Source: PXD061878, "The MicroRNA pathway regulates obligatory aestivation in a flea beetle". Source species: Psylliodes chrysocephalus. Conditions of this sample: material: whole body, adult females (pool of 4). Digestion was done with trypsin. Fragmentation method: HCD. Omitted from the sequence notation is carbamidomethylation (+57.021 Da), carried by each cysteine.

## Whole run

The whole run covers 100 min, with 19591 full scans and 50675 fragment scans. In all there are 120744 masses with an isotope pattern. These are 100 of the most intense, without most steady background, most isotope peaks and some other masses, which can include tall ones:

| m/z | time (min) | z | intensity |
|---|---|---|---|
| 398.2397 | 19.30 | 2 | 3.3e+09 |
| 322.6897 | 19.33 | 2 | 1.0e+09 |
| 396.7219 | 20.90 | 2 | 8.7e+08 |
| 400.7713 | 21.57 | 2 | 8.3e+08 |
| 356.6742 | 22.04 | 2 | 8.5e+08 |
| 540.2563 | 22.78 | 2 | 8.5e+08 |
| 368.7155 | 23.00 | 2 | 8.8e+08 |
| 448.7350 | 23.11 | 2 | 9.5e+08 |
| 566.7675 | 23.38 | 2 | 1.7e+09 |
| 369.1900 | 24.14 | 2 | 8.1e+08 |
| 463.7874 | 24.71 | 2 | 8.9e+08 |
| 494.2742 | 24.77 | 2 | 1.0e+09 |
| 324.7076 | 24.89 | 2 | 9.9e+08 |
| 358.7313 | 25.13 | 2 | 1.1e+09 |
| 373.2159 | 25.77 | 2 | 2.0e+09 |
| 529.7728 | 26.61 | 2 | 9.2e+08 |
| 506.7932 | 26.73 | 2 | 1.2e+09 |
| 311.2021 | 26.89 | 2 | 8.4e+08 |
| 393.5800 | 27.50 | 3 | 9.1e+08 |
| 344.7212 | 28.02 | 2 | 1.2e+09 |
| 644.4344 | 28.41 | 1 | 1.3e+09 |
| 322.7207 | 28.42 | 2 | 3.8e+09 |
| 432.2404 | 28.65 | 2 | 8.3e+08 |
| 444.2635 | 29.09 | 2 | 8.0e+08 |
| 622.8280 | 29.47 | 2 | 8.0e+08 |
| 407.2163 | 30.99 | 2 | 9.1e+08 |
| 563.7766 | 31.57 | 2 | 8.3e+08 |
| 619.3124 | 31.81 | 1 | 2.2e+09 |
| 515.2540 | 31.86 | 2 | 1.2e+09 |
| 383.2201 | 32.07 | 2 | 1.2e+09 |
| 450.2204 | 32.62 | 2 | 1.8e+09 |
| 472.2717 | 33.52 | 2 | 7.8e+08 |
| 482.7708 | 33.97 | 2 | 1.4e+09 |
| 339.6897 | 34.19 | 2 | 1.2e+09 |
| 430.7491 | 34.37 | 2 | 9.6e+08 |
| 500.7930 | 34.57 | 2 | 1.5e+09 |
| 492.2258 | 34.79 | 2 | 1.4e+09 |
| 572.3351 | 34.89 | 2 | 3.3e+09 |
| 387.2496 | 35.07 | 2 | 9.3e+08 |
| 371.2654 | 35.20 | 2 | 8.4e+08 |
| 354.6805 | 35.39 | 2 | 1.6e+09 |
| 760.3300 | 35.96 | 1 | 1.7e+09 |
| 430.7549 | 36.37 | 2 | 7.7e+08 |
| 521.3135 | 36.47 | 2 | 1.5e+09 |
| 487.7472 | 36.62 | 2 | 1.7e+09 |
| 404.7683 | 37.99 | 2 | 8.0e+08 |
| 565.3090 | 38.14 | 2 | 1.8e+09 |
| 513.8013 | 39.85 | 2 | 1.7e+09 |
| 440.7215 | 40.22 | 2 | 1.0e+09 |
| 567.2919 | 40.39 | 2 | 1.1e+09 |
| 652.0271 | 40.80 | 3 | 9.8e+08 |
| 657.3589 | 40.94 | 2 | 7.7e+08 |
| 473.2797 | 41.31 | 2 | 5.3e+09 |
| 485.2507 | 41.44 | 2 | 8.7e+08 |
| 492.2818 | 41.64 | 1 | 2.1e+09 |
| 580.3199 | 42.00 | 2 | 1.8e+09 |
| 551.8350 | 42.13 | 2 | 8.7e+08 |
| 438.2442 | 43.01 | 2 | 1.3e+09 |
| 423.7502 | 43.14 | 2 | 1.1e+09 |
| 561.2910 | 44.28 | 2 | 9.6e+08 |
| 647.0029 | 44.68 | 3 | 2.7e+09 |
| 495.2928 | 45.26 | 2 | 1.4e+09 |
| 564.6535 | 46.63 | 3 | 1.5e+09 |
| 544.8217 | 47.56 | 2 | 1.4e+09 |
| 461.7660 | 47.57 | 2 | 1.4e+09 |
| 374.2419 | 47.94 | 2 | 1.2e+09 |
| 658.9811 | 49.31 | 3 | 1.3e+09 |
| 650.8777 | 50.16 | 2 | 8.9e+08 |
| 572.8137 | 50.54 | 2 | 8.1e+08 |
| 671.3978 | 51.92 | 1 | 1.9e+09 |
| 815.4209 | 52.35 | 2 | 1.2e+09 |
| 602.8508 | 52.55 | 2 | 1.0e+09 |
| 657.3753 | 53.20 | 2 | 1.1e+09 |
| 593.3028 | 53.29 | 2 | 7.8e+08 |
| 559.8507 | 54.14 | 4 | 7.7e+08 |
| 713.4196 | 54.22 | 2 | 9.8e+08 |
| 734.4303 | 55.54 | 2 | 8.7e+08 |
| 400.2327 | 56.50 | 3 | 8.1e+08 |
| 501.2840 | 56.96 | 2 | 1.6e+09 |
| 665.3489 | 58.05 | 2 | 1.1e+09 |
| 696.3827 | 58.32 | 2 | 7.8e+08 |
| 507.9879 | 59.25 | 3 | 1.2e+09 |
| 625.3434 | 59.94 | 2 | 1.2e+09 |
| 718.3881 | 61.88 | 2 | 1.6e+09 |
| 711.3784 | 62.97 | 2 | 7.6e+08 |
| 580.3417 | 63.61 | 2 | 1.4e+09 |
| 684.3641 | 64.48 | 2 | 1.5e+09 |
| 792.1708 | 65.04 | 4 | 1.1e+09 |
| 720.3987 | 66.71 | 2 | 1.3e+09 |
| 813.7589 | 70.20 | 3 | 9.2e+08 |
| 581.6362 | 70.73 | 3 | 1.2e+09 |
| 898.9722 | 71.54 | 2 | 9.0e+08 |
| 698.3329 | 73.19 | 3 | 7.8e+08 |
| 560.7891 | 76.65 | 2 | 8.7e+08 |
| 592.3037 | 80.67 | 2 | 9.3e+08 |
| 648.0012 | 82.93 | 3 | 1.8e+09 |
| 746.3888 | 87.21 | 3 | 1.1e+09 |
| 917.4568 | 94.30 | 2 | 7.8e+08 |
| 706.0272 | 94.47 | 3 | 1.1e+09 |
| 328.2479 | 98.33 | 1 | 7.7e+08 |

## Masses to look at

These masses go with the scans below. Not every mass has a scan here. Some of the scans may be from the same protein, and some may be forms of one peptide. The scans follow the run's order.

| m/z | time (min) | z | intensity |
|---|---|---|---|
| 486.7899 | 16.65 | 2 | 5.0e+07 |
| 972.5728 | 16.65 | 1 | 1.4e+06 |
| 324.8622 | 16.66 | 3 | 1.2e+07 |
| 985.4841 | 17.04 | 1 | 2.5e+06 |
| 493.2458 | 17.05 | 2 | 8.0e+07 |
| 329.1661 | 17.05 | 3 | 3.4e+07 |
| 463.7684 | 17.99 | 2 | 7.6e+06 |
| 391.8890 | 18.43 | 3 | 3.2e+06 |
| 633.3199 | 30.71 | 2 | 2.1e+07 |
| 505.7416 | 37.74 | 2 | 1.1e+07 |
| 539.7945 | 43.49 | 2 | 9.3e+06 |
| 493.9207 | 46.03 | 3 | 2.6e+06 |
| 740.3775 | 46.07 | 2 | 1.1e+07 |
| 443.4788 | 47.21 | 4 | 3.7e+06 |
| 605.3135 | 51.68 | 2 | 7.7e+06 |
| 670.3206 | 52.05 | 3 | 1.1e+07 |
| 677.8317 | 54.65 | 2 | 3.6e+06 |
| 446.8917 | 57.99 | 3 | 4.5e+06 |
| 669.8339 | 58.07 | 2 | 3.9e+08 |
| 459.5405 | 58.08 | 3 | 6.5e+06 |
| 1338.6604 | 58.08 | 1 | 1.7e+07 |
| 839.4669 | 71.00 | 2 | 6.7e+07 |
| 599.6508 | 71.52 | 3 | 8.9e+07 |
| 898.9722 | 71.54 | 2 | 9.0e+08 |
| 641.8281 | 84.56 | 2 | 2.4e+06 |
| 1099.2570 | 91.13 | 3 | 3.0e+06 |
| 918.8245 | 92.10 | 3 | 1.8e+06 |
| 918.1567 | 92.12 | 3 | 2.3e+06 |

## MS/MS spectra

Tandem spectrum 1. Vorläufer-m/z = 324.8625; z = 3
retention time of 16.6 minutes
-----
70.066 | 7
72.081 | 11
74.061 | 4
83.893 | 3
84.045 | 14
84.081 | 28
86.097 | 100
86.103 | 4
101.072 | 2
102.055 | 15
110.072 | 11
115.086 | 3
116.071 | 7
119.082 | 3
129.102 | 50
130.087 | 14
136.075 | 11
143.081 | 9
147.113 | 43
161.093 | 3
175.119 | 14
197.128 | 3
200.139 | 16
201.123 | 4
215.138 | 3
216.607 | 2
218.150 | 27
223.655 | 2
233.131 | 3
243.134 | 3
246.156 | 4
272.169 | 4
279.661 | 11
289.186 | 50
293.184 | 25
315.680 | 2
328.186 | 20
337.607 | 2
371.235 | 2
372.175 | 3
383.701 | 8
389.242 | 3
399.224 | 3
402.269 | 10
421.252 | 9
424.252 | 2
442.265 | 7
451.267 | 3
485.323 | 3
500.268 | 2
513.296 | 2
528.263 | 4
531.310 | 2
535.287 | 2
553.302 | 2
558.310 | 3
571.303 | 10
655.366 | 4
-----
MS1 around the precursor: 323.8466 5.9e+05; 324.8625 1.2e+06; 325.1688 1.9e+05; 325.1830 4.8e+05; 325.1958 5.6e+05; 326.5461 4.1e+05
Ranking:
1. AKLEEIAAK (prob. 99%)
Peak annotations: 147.113 [y1]; 74.061 [y1++]; 218.150 [y2]; 289.186 [y3]; 402.269 [y4]; 531.310 [y5]; 451.267 [y8++]; 200.139 [b2]; 442.265 [b4]; 571.303 [b5]; 129.102 [y1-H2O]; 130.087 [y1-NH3]; 201.123 [y2-NH3]; 513.296 [y5-H2O]; 424.252 [b4-H2O]; 553.302 [b5-H2O]; 115.086 [int AA-CO]; 143.081 [int AA]; 215.138 [int LE-CO]; 243.134 [int LE]; 372.175 [int LEE]; 500.268 [int KLEE]; 84.045 [Imm-E-H2O]; 84.081 [Imm-K-NH3]; 86.097 [Imm-L/I]; 102.055 [Imm-E]

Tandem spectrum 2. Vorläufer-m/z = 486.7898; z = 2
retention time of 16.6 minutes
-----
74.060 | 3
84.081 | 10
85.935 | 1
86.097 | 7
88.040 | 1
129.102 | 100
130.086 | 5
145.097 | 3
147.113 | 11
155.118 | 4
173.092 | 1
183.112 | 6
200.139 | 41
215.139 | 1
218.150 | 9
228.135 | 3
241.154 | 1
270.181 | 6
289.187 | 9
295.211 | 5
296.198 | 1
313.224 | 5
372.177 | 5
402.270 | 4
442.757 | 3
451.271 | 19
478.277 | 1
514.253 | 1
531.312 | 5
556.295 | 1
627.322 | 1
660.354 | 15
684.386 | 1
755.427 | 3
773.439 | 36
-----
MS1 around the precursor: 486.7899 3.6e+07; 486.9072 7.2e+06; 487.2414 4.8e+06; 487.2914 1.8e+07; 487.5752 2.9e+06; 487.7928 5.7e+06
Same neutral mass as scan 1, in a different charge state and at about the same time. Shared peaks include scan 1's b2, y1, y2, y3, y4, y5 and y8++.
Ranking:
1. AKLEEIAAK (prob. 99%)
Peak annotations: 147.113 [y1]; 218.150 [y2]; 289.187 [y3]; 402.270 [y4]; 531.312 [y5]; 660.354 [y6]; 773.439 [y7]; 451.271 [y8++]; 200.139 [b2]; 313.224 [b3]; 684.386 [b6]; 755.427 [b7]; 129.102 [y1-H2O]; 130.086 [y1-NH3]; 442.757 [y8-NH3++]; 183.112 [b2-NH3]; 295.211 [b3-H2O]; 296.198 [b3-NH3]; 478.277 [p-NH3++]; 372.177 [int LEE]; 84.081 [Imm-K-NH3]; 86.097 [Imm-L/I]

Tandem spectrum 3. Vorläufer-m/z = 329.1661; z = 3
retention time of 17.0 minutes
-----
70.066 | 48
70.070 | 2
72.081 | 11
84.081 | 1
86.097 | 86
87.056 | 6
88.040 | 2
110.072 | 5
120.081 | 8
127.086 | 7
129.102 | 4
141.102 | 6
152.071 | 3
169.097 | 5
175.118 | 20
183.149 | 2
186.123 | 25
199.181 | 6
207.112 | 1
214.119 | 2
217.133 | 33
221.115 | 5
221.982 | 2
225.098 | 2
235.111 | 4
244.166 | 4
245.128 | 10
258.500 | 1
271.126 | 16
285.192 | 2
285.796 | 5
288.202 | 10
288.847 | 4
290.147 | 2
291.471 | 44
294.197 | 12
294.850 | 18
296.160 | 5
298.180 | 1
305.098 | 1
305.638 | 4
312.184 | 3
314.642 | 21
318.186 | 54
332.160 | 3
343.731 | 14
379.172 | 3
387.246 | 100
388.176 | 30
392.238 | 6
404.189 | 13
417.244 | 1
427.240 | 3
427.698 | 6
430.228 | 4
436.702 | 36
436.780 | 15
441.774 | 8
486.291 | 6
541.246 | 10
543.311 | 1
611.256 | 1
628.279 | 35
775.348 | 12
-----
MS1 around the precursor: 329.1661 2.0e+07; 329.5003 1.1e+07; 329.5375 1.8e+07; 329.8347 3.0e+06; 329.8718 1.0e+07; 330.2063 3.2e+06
Ranking:
1. LPFSHNDR (prob. 99%)
Peak annotations: 175.118 [y1]; 290.147 [y2]; 404.189 [y3]; 541.246 [y4]; 271.126 [y4++]; 628.279 [y5]; 314.642 [y5++]; 775.348 [y6]; 388.176 [y6++]; 436.702 [y7++]; 291.471 [y7+++]; 611.256 [y5-NH3]; 305.638 [y5-H2O++]; 379.172 [y6-H2O++]; 427.698 [y7-H2O++]; 183.149 [a2]; 217.133 [int PF-CO]; 225.098 [int SH]; 245.128 [int PF]; 332.160 [int PFS]; 70.066 [Imm-P]; 86.097 [Imm-L/I]; 87.056 [Imm-N]; 88.040 [Imm-D]; 110.072 [Imm-H]; 120.081 [Imm-F]

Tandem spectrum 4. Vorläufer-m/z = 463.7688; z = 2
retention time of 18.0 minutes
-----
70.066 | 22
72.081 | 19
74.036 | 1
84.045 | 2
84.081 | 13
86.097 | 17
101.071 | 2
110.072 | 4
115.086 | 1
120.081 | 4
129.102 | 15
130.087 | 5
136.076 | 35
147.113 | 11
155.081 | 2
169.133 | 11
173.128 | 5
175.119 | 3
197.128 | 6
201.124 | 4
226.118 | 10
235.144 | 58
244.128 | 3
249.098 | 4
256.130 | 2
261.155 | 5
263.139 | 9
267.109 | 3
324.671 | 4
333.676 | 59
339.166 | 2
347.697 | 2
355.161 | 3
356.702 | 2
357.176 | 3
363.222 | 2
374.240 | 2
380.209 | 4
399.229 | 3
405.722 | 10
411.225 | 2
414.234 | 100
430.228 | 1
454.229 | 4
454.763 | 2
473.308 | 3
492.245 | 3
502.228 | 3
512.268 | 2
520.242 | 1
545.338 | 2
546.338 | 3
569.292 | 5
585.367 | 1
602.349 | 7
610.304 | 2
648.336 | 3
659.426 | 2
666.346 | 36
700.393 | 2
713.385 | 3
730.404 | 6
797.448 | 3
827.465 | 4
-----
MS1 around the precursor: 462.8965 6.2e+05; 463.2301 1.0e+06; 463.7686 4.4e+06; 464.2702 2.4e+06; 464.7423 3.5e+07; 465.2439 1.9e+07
Ranking:
1. VPQEVLNK (prob. 99%)
Peak annotations: 147.113 [y1]; 261.155 [y2]; 374.240 [y3]; 473.308 [y4]; 602.349 [y5]; 730.404 [y6]; 827.465 [y7]; 414.234 [y7++]; 197.128 [b2]; 454.229 [b4]; 129.102 [y1-H2O]; 130.087 [y1-NH3]; 244.128 [y2-NH3]; 713.385 [y6-NH3]; 356.702 [y6-H2O++]; 405.722 [y7-NH3++]; 169.133 [a2]; 454.763 [p-H2O++]; 226.118 [int PQ]; 339.166 [int QEV-H2O]; 355.161 [int PQE]; 357.176 [int QEV]; 70.066 [Imm-P]; 72.081 [Imm-V]; 84.045 [Imm-E-H2O]; 84.081 [Imm-K-NH3]; 86.097 [Imm-L/I]; 101.071 [Imm-Q]

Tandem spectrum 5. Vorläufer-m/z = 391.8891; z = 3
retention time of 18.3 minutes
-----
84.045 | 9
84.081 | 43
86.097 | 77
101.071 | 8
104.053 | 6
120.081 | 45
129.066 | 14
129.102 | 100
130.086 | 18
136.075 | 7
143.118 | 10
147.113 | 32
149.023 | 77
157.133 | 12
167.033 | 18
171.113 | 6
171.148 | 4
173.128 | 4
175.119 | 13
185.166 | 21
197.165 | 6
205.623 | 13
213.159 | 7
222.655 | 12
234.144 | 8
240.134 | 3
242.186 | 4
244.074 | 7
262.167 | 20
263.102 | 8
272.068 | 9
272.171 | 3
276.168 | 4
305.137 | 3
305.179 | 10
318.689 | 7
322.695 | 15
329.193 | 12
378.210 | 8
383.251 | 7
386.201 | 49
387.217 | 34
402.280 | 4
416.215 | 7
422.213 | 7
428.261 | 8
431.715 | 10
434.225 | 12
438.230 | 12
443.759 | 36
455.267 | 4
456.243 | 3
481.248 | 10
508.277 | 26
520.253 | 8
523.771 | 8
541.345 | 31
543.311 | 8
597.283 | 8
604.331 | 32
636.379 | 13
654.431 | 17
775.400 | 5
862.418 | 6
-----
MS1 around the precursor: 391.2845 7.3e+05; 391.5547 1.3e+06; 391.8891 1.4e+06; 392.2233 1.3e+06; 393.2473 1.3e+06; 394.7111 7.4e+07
Ranking:
1. EKTPIGLEASK picked at isotope +1 (prob. 90%)
2. LVVSEEDVRK (prob. 5%)
Another sequence also explains some of the peaks.
Peak annotations for the first candidate: 147.113 [y1]; 234.144 [y2]; 305.179 [y3]; 434.225 [y4]; 604.331 [y6]; 456.243 [b4]; 129.102 [y1-H2O]; 130.086 [y1-NH3]; 416.215 [y4-H2O]; 240.134 [b2-H2O]; 438.230 [b4-H2O]; 276.168 [b5-H2O++]; 84.045 [Imm-E-H2O]; 84.081 [Imm-K-NH3]; 86.097 [Imm-L/I]

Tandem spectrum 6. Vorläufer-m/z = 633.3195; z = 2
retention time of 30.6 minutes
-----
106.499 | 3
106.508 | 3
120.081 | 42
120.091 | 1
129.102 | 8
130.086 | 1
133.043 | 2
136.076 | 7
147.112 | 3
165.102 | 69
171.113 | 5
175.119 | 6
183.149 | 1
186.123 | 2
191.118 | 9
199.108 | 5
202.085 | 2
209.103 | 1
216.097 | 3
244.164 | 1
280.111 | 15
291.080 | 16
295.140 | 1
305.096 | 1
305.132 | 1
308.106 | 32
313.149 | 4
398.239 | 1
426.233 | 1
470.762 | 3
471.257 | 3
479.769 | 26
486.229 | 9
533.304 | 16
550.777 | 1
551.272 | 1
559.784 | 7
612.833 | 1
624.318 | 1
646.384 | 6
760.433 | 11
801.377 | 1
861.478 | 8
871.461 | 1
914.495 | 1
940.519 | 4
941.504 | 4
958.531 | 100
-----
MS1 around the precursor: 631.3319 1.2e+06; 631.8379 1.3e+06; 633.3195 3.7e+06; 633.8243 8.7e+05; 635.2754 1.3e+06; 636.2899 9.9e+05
Ranking:
1. FCPTNLGTTVR (prob. 99%)
Peak annotations: 175.119 [y1]; 533.304 [y5]; 646.384 [y6]; 760.433 [y7]; 861.478 [y8]; 958.531 [y9]; 479.769 [y9++]; 559.784 [y10++]; 308.106 [b2]; 940.519 [y9-H2O]; 941.504 [y9-NH3]; 470.762 [y9-H2O++]; 471.257 [y9-NH3++]; 550.777 [y10-H2O++]; 551.272 [y10-NH3++]; 280.111 [a2]; 624.318 [p-H2O++]; 171.113 [int LG]; 199.108 [int PT]; 216.097 [int TN]; 295.140 [int PTN-H2O]; 313.149 [int PTN]; 426.233 [int PTNL]; 120.081 [Imm-F]; 133.043 [Imm-C(cam)]

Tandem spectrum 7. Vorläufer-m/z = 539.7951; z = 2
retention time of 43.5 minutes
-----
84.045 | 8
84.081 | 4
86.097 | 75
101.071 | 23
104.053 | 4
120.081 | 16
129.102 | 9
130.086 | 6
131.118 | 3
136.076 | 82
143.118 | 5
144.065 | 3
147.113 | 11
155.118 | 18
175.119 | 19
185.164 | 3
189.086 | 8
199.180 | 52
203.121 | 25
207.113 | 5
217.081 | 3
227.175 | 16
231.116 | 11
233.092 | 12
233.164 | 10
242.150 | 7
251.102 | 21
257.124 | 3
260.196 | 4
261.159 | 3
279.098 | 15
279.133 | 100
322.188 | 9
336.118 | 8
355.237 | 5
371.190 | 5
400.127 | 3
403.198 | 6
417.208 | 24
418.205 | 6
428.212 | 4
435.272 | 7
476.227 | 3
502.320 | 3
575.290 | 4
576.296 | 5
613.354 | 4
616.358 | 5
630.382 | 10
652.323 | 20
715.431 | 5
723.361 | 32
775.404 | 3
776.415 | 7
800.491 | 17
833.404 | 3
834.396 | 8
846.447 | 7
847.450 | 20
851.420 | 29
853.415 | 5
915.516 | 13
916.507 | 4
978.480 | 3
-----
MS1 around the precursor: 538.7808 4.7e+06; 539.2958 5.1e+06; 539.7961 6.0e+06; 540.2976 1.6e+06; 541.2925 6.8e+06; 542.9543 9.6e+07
Ranking:
1. YDGIQELIK (prob. 95%)
Peak annotations: 147.113 [y1]; 260.196 [y2]; 502.320 [y4]; 630.382 [y5]; 800.491 [y7]; 915.516 [y8]; 279.098 [b2]; 336.118 [b3]; 129.102 [y1-H2O]; 130.086 [y1-NH3]; 613.354 [y5-NH3]; 251.102 [a2]; 371.190 [int IQE]; 428.212 [int GIQE]; 84.045 [Imm-E-H2O]; 84.081 [Imm-K-NH3]; 86.097 [Imm-L/I]; 101.071 [Imm-Q]; 136.076 [Imm-Y]

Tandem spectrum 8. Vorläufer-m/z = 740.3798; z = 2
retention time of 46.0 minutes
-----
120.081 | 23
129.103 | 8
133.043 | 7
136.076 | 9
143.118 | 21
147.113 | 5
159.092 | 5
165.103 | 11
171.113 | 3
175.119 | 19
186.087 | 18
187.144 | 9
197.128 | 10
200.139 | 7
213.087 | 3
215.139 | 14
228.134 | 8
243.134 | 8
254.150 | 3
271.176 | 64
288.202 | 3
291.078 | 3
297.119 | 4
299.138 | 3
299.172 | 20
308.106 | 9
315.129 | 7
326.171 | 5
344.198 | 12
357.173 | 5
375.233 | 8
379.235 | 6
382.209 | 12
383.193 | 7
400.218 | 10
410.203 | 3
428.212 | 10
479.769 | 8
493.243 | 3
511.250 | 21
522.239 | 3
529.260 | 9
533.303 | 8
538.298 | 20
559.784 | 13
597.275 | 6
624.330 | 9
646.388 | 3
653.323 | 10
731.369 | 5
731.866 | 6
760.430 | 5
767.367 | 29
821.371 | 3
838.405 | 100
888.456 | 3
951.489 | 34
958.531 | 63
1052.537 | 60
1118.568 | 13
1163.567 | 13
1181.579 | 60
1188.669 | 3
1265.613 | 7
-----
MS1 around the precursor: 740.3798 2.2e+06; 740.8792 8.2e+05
Relative to scan 6, this peptide measures about 214.12 Da heavier. The peaks in common include that scan's y1, y5, y6, y7, y9, y9++ and y10++. Moved by the same mass: scan 6's b2 to 522.239 (b4 here).
Ranking:
1. LTFCPTNLGTTVR (prob. 90%)
Peak annotations: 175.119 [y1]; 375.233 [y3]; 533.303 [y5]; 646.388 [y6]; 760.430 [y7]; 958.531 [y9]; 479.769 [y9++]; 1118.568 [y10]; 559.784 [y10++]; 215.139 [b2]; 522.239 [b4]; 197.128 [b2-H2O]; 344.198 [b3-H2O]; 187.144 [a2]; 731.866 [p-NH3++]; 120.081 [Imm-F]; 133.043 [Imm-C(cam)]

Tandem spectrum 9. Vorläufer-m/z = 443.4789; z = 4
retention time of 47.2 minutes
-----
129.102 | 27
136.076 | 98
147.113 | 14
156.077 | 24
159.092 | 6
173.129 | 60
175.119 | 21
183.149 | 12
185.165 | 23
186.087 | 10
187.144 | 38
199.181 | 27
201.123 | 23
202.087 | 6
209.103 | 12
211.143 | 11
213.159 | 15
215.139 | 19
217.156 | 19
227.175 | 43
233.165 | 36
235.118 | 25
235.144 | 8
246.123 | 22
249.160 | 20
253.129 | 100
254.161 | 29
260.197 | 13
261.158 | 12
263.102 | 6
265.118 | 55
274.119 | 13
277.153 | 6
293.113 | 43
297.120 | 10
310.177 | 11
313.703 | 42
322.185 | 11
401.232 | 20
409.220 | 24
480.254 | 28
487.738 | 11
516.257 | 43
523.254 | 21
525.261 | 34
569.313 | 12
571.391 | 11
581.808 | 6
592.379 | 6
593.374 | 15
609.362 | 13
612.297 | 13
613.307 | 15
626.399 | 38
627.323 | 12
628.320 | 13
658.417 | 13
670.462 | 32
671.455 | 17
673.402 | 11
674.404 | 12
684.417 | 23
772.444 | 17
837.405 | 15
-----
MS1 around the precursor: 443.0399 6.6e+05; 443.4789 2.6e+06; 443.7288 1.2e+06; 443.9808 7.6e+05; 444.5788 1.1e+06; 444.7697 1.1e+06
Ranking:
1. RPFDPLAHDLEASFR (prob. 99%)
Peak annotations: 175.119 [y1]; 322.185 [y2]; 409.220 [y3]; 480.254 [y4]; 837.405 [y7]; 487.738 [y8++]; 523.254 [y9++]; 628.320 [y11++]; 254.161 [b2]; 401.232 [b3]; 516.257 [b4]; 613.307 [b5]; 525.261 [b9++]; 581.808 [b10++]

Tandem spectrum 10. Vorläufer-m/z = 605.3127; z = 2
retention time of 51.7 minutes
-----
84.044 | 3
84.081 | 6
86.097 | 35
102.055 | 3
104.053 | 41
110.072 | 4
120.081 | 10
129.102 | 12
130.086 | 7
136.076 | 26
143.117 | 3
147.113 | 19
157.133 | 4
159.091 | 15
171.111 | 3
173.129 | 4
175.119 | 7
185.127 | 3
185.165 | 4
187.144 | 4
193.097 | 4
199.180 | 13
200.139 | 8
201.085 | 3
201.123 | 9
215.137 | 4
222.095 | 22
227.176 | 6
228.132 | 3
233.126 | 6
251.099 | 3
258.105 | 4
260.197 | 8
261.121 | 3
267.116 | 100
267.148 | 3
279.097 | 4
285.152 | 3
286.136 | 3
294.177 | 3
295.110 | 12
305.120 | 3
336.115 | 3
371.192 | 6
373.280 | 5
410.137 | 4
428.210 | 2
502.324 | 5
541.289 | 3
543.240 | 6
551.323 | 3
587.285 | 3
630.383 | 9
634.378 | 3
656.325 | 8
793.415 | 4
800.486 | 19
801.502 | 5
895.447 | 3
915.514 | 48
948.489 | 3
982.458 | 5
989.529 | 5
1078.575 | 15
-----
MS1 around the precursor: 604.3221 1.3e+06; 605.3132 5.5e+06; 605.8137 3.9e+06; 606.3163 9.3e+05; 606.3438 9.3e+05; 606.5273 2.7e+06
Relative to scan 7, the neutral mass is about 131.04 Da heavier. Recurring here: scan 7's y1, y2, y4, y5, y7 and y8. Shifted by that mass: scan 7's b2 to 410.137 (b3 here).
Ranking:
1. MYDGIQELIK (prob. 99%)
Peak annotations: 147.113 [y1]; 260.197 [y2]; 373.280 [y3]; 502.324 [y4]; 630.383 [y5]; 800.486 [y7]; 915.514 [y8]; 1078.575 [y9]; 295.110 [b2]; 410.137 [b3]; 129.102 [y1-H2O]; 130.086 [y1-NH3]; 267.116 [a2]; 143.117 [int GI-CO]; 171.111 [int GI]; 199.180 [int LI-CO]; 227.176 [int LI]; 279.097 [int YD]; 371.192 [int IQE]; 84.044 [Imm-E-H2O]; 84.081 [Imm-K-NH3]; 86.097 [Imm-L/I]; 102.055 [Imm-E]; 104.053 [Imm-M]; 136.076 [Imm-Y]

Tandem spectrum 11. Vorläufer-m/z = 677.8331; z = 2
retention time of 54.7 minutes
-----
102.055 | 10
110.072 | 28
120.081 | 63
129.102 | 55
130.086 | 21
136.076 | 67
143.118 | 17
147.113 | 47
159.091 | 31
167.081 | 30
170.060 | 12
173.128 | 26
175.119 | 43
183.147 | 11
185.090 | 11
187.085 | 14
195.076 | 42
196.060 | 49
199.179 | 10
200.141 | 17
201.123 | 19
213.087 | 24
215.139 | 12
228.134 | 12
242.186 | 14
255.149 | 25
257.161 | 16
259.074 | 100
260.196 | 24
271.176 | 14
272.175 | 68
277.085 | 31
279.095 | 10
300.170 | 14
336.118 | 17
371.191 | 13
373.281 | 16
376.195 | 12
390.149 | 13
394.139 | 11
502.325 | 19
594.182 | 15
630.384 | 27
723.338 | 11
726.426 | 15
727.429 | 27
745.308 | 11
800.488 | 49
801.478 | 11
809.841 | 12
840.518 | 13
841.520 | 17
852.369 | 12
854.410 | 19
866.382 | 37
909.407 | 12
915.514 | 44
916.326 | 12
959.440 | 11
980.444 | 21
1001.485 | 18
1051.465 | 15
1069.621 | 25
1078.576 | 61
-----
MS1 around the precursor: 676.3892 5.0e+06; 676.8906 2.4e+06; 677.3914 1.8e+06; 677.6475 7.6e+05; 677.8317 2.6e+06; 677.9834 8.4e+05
Against scan 10, the neutral mass is about 145.04 Da heavier. Recurring here: scan 10's y1, y2, y3, y4, y5, y7, y8 and y9.
Ranking:
1. EM(+15.99)YDGIQELIK (prob. 99%)
Peak annotations: 147.113 [y1]; 260.196 [y2]; 373.281 [y3]; 502.325 [y4]; 630.384 [y5]; 800.488 [y7]; 915.514 [y8]; 1078.576 [y9]; 277.085 [b2]; 129.102 [y1-H2O]; 130.086 [y1-NH3]; 242.186 [y2-H2O]; 213.087 [b2-CH4SO]; 259.074 [b2-H2O]; 594.182 [b5-H2O]; 102.055 [a1]; 336.118 [int YDG]; 371.191 [int IQE]; 136.076 [Imm-Y]
Further peaks fit a co-eluting peptide: WILEGEDHAAADFAEGGSR (3+), giving 175.119 [y1]; 300.170 [b2]; 376.195 [y4]; 723.338 [y7]; 909.407 [y9]; 980.444 [b8]

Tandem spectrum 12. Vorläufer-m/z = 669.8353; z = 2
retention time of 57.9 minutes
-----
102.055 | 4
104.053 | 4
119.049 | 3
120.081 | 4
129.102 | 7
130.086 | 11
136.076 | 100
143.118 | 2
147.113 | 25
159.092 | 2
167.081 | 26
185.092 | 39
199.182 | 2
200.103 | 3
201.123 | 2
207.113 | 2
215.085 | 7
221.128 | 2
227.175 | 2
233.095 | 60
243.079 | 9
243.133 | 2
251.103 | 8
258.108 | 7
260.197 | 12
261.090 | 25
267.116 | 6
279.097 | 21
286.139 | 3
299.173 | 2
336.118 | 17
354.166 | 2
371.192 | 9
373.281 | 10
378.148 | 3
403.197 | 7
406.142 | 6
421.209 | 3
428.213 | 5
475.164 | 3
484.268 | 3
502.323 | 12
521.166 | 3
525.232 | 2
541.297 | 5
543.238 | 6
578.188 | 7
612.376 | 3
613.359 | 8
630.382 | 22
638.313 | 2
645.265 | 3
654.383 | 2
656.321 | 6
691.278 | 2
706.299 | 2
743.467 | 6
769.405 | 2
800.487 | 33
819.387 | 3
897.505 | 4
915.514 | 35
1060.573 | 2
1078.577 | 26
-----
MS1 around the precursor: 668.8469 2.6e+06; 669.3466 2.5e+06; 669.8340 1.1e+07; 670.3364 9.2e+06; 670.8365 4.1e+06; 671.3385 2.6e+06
Compared with scan 11, the neutral mass is about 16.00 Da lighter. Recurring here: scan 11's y1, y2, y3, y4, y5, y7, y8 and y9. Moved by the same mass: that scan's b2 to 261.090.
Ranking:
1. EMYDGIQELIK (prob. 99%)
Peak annotations: 147.113 [y1]; 260.197 [y2]; 373.281 [y3]; 502.323 [y4]; 630.382 [y5]; 743.467 [y6]; 800.487 [y7]; 915.514 [y8]; 1078.577 [y9]; 261.090 [b2]; 129.102 [y1-H2O]; 130.086 [y1-NH3]; 612.376 [y5-H2O]; 613.359 [y5-NH3]; 897.505 [y8-H2O]; 1060.573 [y9-H2O]; 243.079 [b2-H2O]; 406.142 [b3-H2O]; 521.166 [b4-H2O]; 578.188 [b5-H2O]; 691.278 [b6-H2O]; 102.055 [a1]; 233.095 [a2]; 199.182 [int LI-CO]; 227.175 [int LI]; 243.133 [int EL]; 251.103 [int YD-CO]; 258.108 [int QE]; 279.097 [int YD]; 286.139 [int DGI]; 299.173 [int GIQ]; 336.118 [int YDG]; 371.192 [int IQE]; 428.213 [int GIQE]; 104.053 [Imm-M]; 136.076 [Imm-Y]

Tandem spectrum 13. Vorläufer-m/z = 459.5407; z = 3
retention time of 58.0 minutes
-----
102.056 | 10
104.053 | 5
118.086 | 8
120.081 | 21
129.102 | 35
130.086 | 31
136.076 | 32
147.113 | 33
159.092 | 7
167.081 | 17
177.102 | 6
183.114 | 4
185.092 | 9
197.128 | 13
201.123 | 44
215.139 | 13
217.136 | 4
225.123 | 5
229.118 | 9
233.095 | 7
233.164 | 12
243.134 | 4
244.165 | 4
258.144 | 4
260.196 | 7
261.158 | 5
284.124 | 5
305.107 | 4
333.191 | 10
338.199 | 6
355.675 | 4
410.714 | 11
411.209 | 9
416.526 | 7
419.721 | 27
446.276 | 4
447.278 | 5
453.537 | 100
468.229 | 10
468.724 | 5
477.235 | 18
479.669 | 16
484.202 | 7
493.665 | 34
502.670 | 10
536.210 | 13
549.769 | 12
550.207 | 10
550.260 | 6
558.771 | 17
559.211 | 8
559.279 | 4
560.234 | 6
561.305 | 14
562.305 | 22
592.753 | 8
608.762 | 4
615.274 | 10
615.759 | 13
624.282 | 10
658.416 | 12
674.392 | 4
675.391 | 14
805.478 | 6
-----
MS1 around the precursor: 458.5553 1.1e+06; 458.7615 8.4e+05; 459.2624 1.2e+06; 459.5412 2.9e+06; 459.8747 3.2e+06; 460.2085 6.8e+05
Ranking:
1. EMYDGIQELIK and a calcium ion in place of two protons (+37.947 Da), position not fixed by the fragments (prob. 90%)
Peak annotations: 147.113 [y1]; 260.196 [y2]; 419.721 [y7++]; 477.235 [y8++]; 558.771 [y9++]; 624.282 [y10++]; 416.526 [y10+++]; 129.102 [y1-H2O]; 130.086 [y1-NH3]; 410.714 [y7-H2O++]; 411.209 [y7-NH3++]; 468.229 [y8-H2O++]; 468.724 [y8-NH3++]; 549.769 [y9-H2O++]; 550.260 [y9-NH3++]; 615.274 [y10-H2O++]; 102.056 [a1]; 233.095 [a2]; 453.537 [p-H2O+++]; 104.053 [Imm-M]; 136.076 [Imm-Y]

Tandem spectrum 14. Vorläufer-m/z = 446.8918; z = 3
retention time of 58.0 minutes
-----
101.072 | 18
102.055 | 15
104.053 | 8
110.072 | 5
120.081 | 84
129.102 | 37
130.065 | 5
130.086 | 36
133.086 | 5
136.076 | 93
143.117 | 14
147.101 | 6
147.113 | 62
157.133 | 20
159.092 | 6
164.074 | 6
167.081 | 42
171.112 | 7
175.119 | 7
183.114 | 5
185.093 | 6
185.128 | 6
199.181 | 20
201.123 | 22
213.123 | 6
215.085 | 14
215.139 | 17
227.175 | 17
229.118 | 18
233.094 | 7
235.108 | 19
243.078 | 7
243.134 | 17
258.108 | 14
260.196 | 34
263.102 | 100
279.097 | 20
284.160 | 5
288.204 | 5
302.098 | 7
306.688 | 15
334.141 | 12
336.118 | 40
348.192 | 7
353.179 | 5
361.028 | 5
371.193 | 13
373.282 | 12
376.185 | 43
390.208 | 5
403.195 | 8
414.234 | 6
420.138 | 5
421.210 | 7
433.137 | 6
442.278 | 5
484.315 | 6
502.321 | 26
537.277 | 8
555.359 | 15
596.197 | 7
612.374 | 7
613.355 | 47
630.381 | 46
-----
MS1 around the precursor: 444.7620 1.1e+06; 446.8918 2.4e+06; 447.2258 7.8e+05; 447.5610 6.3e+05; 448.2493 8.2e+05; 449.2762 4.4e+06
The same neutral mass as scan 12, at another charge and at about the same time. Shared peaks include that scan's y1, y2, y3, y4 and y5.
Ranking:
1. EMYDGIQELIK (prob. 99%)
Peak annotations: 147.113 [y1]; 260.196 [y2]; 373.282 [y3]; 502.321 [y4]; 630.381 [y5]; 596.197 [b5]; 129.102 [y1-H2O]; 130.086 [y1-NH3]; 484.315 [y4-H2O]; 612.374 [y5-H2O]; 613.355 [y5-NH3]; 306.688 [y5-H2O++]; 243.078 [b2-H2O]; 102.055 [a1]; 233.094 [a2]; 336.118 [int YDG]; 353.179 [int IQE-H2O]; 371.193 [int IQE]; 101.072 [Imm-Q]; 104.053 [Imm-M]; 136.076 [Imm-Y]

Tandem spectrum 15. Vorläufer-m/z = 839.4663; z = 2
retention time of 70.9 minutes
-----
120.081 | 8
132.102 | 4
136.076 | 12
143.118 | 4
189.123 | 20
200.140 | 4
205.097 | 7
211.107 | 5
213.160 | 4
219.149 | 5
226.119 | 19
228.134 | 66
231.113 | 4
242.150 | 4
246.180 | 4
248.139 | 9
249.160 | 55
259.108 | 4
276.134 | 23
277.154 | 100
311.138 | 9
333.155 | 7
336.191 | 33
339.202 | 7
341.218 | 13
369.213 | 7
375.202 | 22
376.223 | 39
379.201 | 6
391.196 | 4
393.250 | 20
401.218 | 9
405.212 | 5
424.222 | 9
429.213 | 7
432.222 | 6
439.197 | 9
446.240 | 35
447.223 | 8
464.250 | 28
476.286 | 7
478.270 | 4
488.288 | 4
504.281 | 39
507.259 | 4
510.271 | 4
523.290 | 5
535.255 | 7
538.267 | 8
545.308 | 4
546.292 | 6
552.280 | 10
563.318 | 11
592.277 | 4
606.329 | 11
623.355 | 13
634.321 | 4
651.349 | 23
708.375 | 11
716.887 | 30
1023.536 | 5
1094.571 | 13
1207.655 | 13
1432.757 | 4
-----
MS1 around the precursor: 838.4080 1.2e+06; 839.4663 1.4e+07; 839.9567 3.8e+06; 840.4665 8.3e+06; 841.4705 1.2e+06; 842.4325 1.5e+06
Ranking: not identified

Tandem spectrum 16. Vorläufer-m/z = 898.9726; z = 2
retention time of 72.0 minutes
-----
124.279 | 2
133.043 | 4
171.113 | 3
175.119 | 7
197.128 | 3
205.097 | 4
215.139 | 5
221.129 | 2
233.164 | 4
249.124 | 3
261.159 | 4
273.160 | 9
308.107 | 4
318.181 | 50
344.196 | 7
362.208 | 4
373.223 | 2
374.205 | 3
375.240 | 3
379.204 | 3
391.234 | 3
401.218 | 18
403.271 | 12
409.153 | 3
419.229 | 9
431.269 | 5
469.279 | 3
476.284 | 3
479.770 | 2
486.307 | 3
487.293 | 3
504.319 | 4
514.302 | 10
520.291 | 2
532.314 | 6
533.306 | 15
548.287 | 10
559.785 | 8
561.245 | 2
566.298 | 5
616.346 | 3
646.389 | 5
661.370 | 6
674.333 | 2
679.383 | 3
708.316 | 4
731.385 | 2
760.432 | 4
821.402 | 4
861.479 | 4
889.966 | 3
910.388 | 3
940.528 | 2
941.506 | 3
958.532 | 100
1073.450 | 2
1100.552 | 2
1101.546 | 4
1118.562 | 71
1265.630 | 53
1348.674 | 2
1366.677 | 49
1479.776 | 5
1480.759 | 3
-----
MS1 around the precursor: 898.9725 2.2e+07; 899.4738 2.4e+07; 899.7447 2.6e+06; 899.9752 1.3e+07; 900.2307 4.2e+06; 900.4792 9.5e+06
Against scan 8, this peptide measures about 317.19 Da heavier. Shared peaks include that scan's y3, y5, y6, y7, y9, y9++, y10 and y10++. Shifted by that mass: scan 8's b2 to 532.314 (b5 here).
Ranking:
1. LGFLTFCPTNLGTTVR (prob. 99%)
Peak annotations: 175.119 [y1]; 375.240 [y3]; 476.284 [y4]; 533.306 [y5]; 646.389 [y6]; 760.432 [y7]; 861.479 [y8]; 958.532 [y9]; 479.770 [y9++]; 1118.562 [y10]; 559.785 [y10++]; 1265.630 [y11]; 1366.677 [y12]; 1479.776 [y13]; 171.113 [b2]; 318.181 [b3]; 431.269 [b4]; 532.314 [b5]; 679.383 [b6]; 940.528 [y9-H2O]; 941.506 [y9-NH3]; 1100.552 [y10-H2O]; 1101.546 [y10-NH3]; 1348.674 [y12-H2O]; 731.385 [y13-H2O++]; 514.302 [b5-H2O]; 661.370 [b6-H2O]; 821.402 [b7-H2O]; 403.271 [a4]; 504.319 [a5]; 889.966 [p-H2O++]; 197.128 [int LT-H2O]; 205.097 [int GF]; 215.139 [int LT]; 221.129 [int TF-CO]; 233.164 [int FL-CO]; 249.124 [int TF]; 261.159 [int FL]; 308.107 [int FC]; 344.196 [int FLT-H2O]; 362.208 [int FLT]; 409.153 [int TFC]; 419.229 [int GFLT]; 133.043 [Imm-C(cam)]

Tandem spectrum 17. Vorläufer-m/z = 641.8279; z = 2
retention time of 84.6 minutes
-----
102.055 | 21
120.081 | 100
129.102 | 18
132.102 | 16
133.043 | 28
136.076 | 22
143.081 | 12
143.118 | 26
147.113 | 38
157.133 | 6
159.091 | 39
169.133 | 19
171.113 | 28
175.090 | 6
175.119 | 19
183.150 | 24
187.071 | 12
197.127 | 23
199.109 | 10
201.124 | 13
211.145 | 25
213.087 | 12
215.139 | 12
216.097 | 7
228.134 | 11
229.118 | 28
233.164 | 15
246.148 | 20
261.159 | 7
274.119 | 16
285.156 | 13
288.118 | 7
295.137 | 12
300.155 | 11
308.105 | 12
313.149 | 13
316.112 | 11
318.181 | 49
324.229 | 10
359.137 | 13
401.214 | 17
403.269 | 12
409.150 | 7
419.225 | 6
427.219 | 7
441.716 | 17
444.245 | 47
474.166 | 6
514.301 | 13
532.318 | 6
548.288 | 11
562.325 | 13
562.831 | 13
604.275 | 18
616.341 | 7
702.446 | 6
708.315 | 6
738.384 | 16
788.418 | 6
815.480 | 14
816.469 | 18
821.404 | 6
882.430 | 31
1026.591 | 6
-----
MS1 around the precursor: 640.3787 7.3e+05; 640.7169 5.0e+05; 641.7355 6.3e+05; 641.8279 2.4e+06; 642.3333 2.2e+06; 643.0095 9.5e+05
Against scan 16, this peptide measures about 514.29 Da lighter. Recurring here: that scan's b2, b3 and b5. Moved by the same mass: that scan's y6 to 132.102 (y1 here), y9 to 444.245 (y4 here), y10 to 604.275 (y5 here).
Ranking:
1. LGFLTFCPTNL (prob. 99%)
Peak annotations: 132.102 [y1]; 444.245 [y4]; 604.275 [y5]; 171.113 [b2]; 318.181 [b3]; 532.318 [b5]; 228.134 [y2-H2O]; 229.118 [y2-NH3]; 427.219 [y4-NH3]; 514.301 [b5-H2O]; 821.404 [b7-H2O]; 143.118 [a2]; 295.137 [int PTN-H2O]; 313.149 [int PTN]; 359.137 [int CPT]; 409.150 [int TFC]; 120.081 [Imm-F]; 133.043 [Imm-C(cam)]

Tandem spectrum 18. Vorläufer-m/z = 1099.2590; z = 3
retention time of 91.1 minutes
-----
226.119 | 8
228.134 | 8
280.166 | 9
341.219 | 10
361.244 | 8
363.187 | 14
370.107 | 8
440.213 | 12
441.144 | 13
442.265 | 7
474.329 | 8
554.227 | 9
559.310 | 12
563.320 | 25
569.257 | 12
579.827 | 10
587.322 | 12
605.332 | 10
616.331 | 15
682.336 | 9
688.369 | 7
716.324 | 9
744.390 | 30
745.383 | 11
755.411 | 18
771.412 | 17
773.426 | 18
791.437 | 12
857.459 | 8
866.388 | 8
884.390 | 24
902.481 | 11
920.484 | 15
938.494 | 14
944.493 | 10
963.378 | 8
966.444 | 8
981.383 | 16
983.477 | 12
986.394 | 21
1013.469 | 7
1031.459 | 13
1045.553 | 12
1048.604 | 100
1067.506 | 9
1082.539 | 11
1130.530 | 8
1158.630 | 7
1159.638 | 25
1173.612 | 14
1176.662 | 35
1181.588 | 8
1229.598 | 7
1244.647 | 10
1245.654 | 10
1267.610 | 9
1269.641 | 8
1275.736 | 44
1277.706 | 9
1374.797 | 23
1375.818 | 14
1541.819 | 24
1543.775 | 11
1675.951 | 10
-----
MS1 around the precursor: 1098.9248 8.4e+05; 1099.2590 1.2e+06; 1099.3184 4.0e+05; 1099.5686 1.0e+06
Ranking:
1. LVQTYSVFPNLDEISDVVVQPYNSLLTLK picked at isotope +1 (prob. 90%)
Peak annotations: 361.244 [y3]; 474.329 [y4]; 1048.604 [y9]; 1176.662 [y10]; 1275.736 [y11]; 1374.797 [y12]; 1675.951 [y15]; 1541.819 [y27++]; 341.219 [b3]; 442.265 [b4]; 605.332 [b5]; 791.437 [b7]; 938.494 [b8]; 1159.638 [y10-NH3]; 579.827 [y10-H2O++]; 587.322 [b5-H2O]; 773.426 [b7-H2O]; 920.484 [b8-H2O]; 1245.654 [b11-NH3]; 226.119 [int QP]; 228.134 [int VQ]; 440.213 [int PNLD]; 569.257 [int PNLDE]; 682.336 [int PNLDEI]; 688.369 [int PYNSLL]

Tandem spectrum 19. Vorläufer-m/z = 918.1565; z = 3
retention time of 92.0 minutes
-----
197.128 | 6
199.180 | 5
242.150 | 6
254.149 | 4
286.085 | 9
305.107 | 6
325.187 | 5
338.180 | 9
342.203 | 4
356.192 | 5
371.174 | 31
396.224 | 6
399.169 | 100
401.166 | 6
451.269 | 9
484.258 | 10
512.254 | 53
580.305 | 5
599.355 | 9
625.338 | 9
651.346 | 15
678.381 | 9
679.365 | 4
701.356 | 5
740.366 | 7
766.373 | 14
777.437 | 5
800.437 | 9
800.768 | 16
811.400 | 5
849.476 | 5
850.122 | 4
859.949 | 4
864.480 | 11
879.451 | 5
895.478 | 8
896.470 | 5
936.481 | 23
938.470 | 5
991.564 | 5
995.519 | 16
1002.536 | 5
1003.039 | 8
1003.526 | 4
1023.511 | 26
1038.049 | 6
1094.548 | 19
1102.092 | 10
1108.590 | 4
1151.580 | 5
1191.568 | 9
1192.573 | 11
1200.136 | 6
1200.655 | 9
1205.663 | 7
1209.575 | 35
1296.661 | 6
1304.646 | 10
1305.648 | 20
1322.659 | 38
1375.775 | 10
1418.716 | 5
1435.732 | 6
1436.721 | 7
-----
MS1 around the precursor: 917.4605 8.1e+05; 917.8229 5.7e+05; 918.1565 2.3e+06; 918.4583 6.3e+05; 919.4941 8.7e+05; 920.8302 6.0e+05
Ranking:
1. IQNPTFTQINSLVSTIMSVSTTTLR (prob. 90%)
Peak annotations: 678.381 [y6]; 777.437 [y7]; 864.480 [y8]; 995.519 [y9]; 1108.590 [y10]; 1296.661 [y12]; 242.150 [b2]; 356.192 [b3]; 701.356 [b6]; 338.180 [b3-H2O]

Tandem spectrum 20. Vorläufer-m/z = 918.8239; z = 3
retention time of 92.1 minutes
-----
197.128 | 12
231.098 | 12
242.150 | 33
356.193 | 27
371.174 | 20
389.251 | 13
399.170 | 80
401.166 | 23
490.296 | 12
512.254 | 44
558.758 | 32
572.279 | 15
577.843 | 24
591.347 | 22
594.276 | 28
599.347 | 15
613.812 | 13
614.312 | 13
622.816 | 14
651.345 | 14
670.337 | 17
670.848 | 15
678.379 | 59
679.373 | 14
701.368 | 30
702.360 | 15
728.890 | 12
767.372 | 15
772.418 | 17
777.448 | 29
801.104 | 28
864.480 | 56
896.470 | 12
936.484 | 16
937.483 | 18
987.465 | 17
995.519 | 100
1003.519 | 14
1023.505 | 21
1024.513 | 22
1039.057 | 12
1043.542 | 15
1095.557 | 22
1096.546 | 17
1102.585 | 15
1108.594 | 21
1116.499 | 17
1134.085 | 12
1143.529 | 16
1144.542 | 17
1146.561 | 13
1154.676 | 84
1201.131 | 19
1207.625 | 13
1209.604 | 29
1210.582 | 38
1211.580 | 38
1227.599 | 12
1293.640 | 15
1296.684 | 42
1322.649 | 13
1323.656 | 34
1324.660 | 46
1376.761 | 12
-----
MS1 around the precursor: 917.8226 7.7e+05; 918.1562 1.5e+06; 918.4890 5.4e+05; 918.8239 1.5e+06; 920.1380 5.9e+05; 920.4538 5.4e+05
Ranking:
1. IQNPTFTQINSLVSTIMSVSTTTLR picked at isotope +2 (prob. 98%)
Peak annotations: 389.251 [y3]; 490.296 [y4]; 591.347 [y5]; 678.379 [y6]; 777.448 [y7]; 864.480 [y8]; 995.519 [y9]; 1108.594 [y10]; 1296.684 [y12]; 242.150 [b2]; 356.193 [b3]; 701.368 [b6]; 1227.599 [b11-NH3]

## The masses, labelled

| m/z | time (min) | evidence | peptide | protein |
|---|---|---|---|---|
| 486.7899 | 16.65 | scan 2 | AKLEEIAAK | arginine kinase (A0A9P0CNS8) |
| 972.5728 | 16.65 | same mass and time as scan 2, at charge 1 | AKLEEIAAK | arginine kinase (A0A9P0CNS8) |
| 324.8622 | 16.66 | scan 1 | AKLEEIAAK | arginine kinase (A0A9P0CNS8) |
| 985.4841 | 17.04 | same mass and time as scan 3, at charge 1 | LPFSHNDR | arginine kinase (A0A9P0CNS8) |
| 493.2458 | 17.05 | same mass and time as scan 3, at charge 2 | LPFSHNDR | arginine kinase (A0A9P0CNS8) |
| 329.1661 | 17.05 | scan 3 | LPFSHNDR | arginine kinase (A0A9P0CNS8) |
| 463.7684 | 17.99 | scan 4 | VPQEVLNK | Selenide, water dikinase (A0A9P0D3E2) |
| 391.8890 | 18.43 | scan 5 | EKTPIGLEASK picked at isotope +1 | - |
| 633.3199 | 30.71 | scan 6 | FCPTNLGTTVR | arginine kinase (A0A9P0CNS8) |
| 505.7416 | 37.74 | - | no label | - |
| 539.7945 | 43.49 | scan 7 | YDGIQELIK | arginine kinase (A0A9P0CNS8) |
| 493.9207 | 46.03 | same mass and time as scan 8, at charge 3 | LTFCPTNLGTTVR | arginine kinase (A0A9P0CNS8) |
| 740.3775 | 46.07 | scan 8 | LTFCPTNLGTTVR | arginine kinase (A0A9P0CNS8) |
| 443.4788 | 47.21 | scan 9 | RPFDPLAHDLEASFR | Selenide, water dikinase (A0A9P0D3E2) |
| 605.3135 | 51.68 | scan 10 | MYDGIQELIK | arginine kinase (A0A9P0CNS8) |
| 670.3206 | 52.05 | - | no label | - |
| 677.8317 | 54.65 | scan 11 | EM(+15.99)YDGIQELIK | arginine kinase (A0A9P0CNS8) |
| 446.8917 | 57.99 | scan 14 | EMYDGIQELIK | arginine kinase (A0A9P0CNS8) |
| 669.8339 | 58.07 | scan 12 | EMYDGIQELIK | arginine kinase (A0A9P0CNS8) |
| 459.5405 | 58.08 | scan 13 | EMYDGIQELIK + a calcium ion in place of two protons (+37.947 Da) (site open) | arginine kinase (A0A9P0CNS8) |
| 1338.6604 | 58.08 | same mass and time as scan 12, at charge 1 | EMYDGIQELIK | arginine kinase (A0A9P0CNS8) |
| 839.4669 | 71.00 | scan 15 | no label | - |
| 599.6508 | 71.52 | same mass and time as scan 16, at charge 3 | LGFLTFCPTNLGTTVR | arginine kinase (A0A9P0CNS8) |
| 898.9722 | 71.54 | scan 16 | LGFLTFCPTNLGTTVR | arginine kinase (A0A9P0CNS8) |
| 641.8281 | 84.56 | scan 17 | LGFLTFCPTNL | arginine kinase (A0A9P0CNS8) |
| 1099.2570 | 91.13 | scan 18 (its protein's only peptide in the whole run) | LVQTYSVFPNLDEISDVVVQPYNSLLTLK picked at isotope +1 | Tubulin gamma chain (A0A9P0GM97) (rests on one peptide) |
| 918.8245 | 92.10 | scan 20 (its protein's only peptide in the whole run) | IQNPTFTQINSLVSTIMSVSTTTLR picked at isotope +2 | Tubulin gamma chain (A0A9P0GM97) (rests on one peptide) |
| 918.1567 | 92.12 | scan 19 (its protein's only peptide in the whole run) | IQNPTFTQINSLVSTIMSVSTTTLR | Tubulin gamma chain (A0A9P0GM97) (rests on one peptide) |

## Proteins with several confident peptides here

- Scans 1, 2, 3, 6, 7, 8, 10, 11, 12, 13, 14, 16 and 17: 9 peptides of arginine kinase (PSYICH_LOCUS4145, A0A9P0CNS8). These scans cover residues 257-280, 295-303 and 341-351 of its 356 residues.
- Scans 4 and 9: 2 peptides of Selenide, water dikinase (PSYICH_LOCUS10126, A0A9P0D3E2). These scans cover residues 32-46 and 60-67 of its 406 residues.
- Scans 18, 19 and 20: 2 peptides of Tubulin gamma chain (PSYICH_LOCUS15028, A0A9P0GM97). These scans cover residues 165-193 and 220-244 of its 448 residues.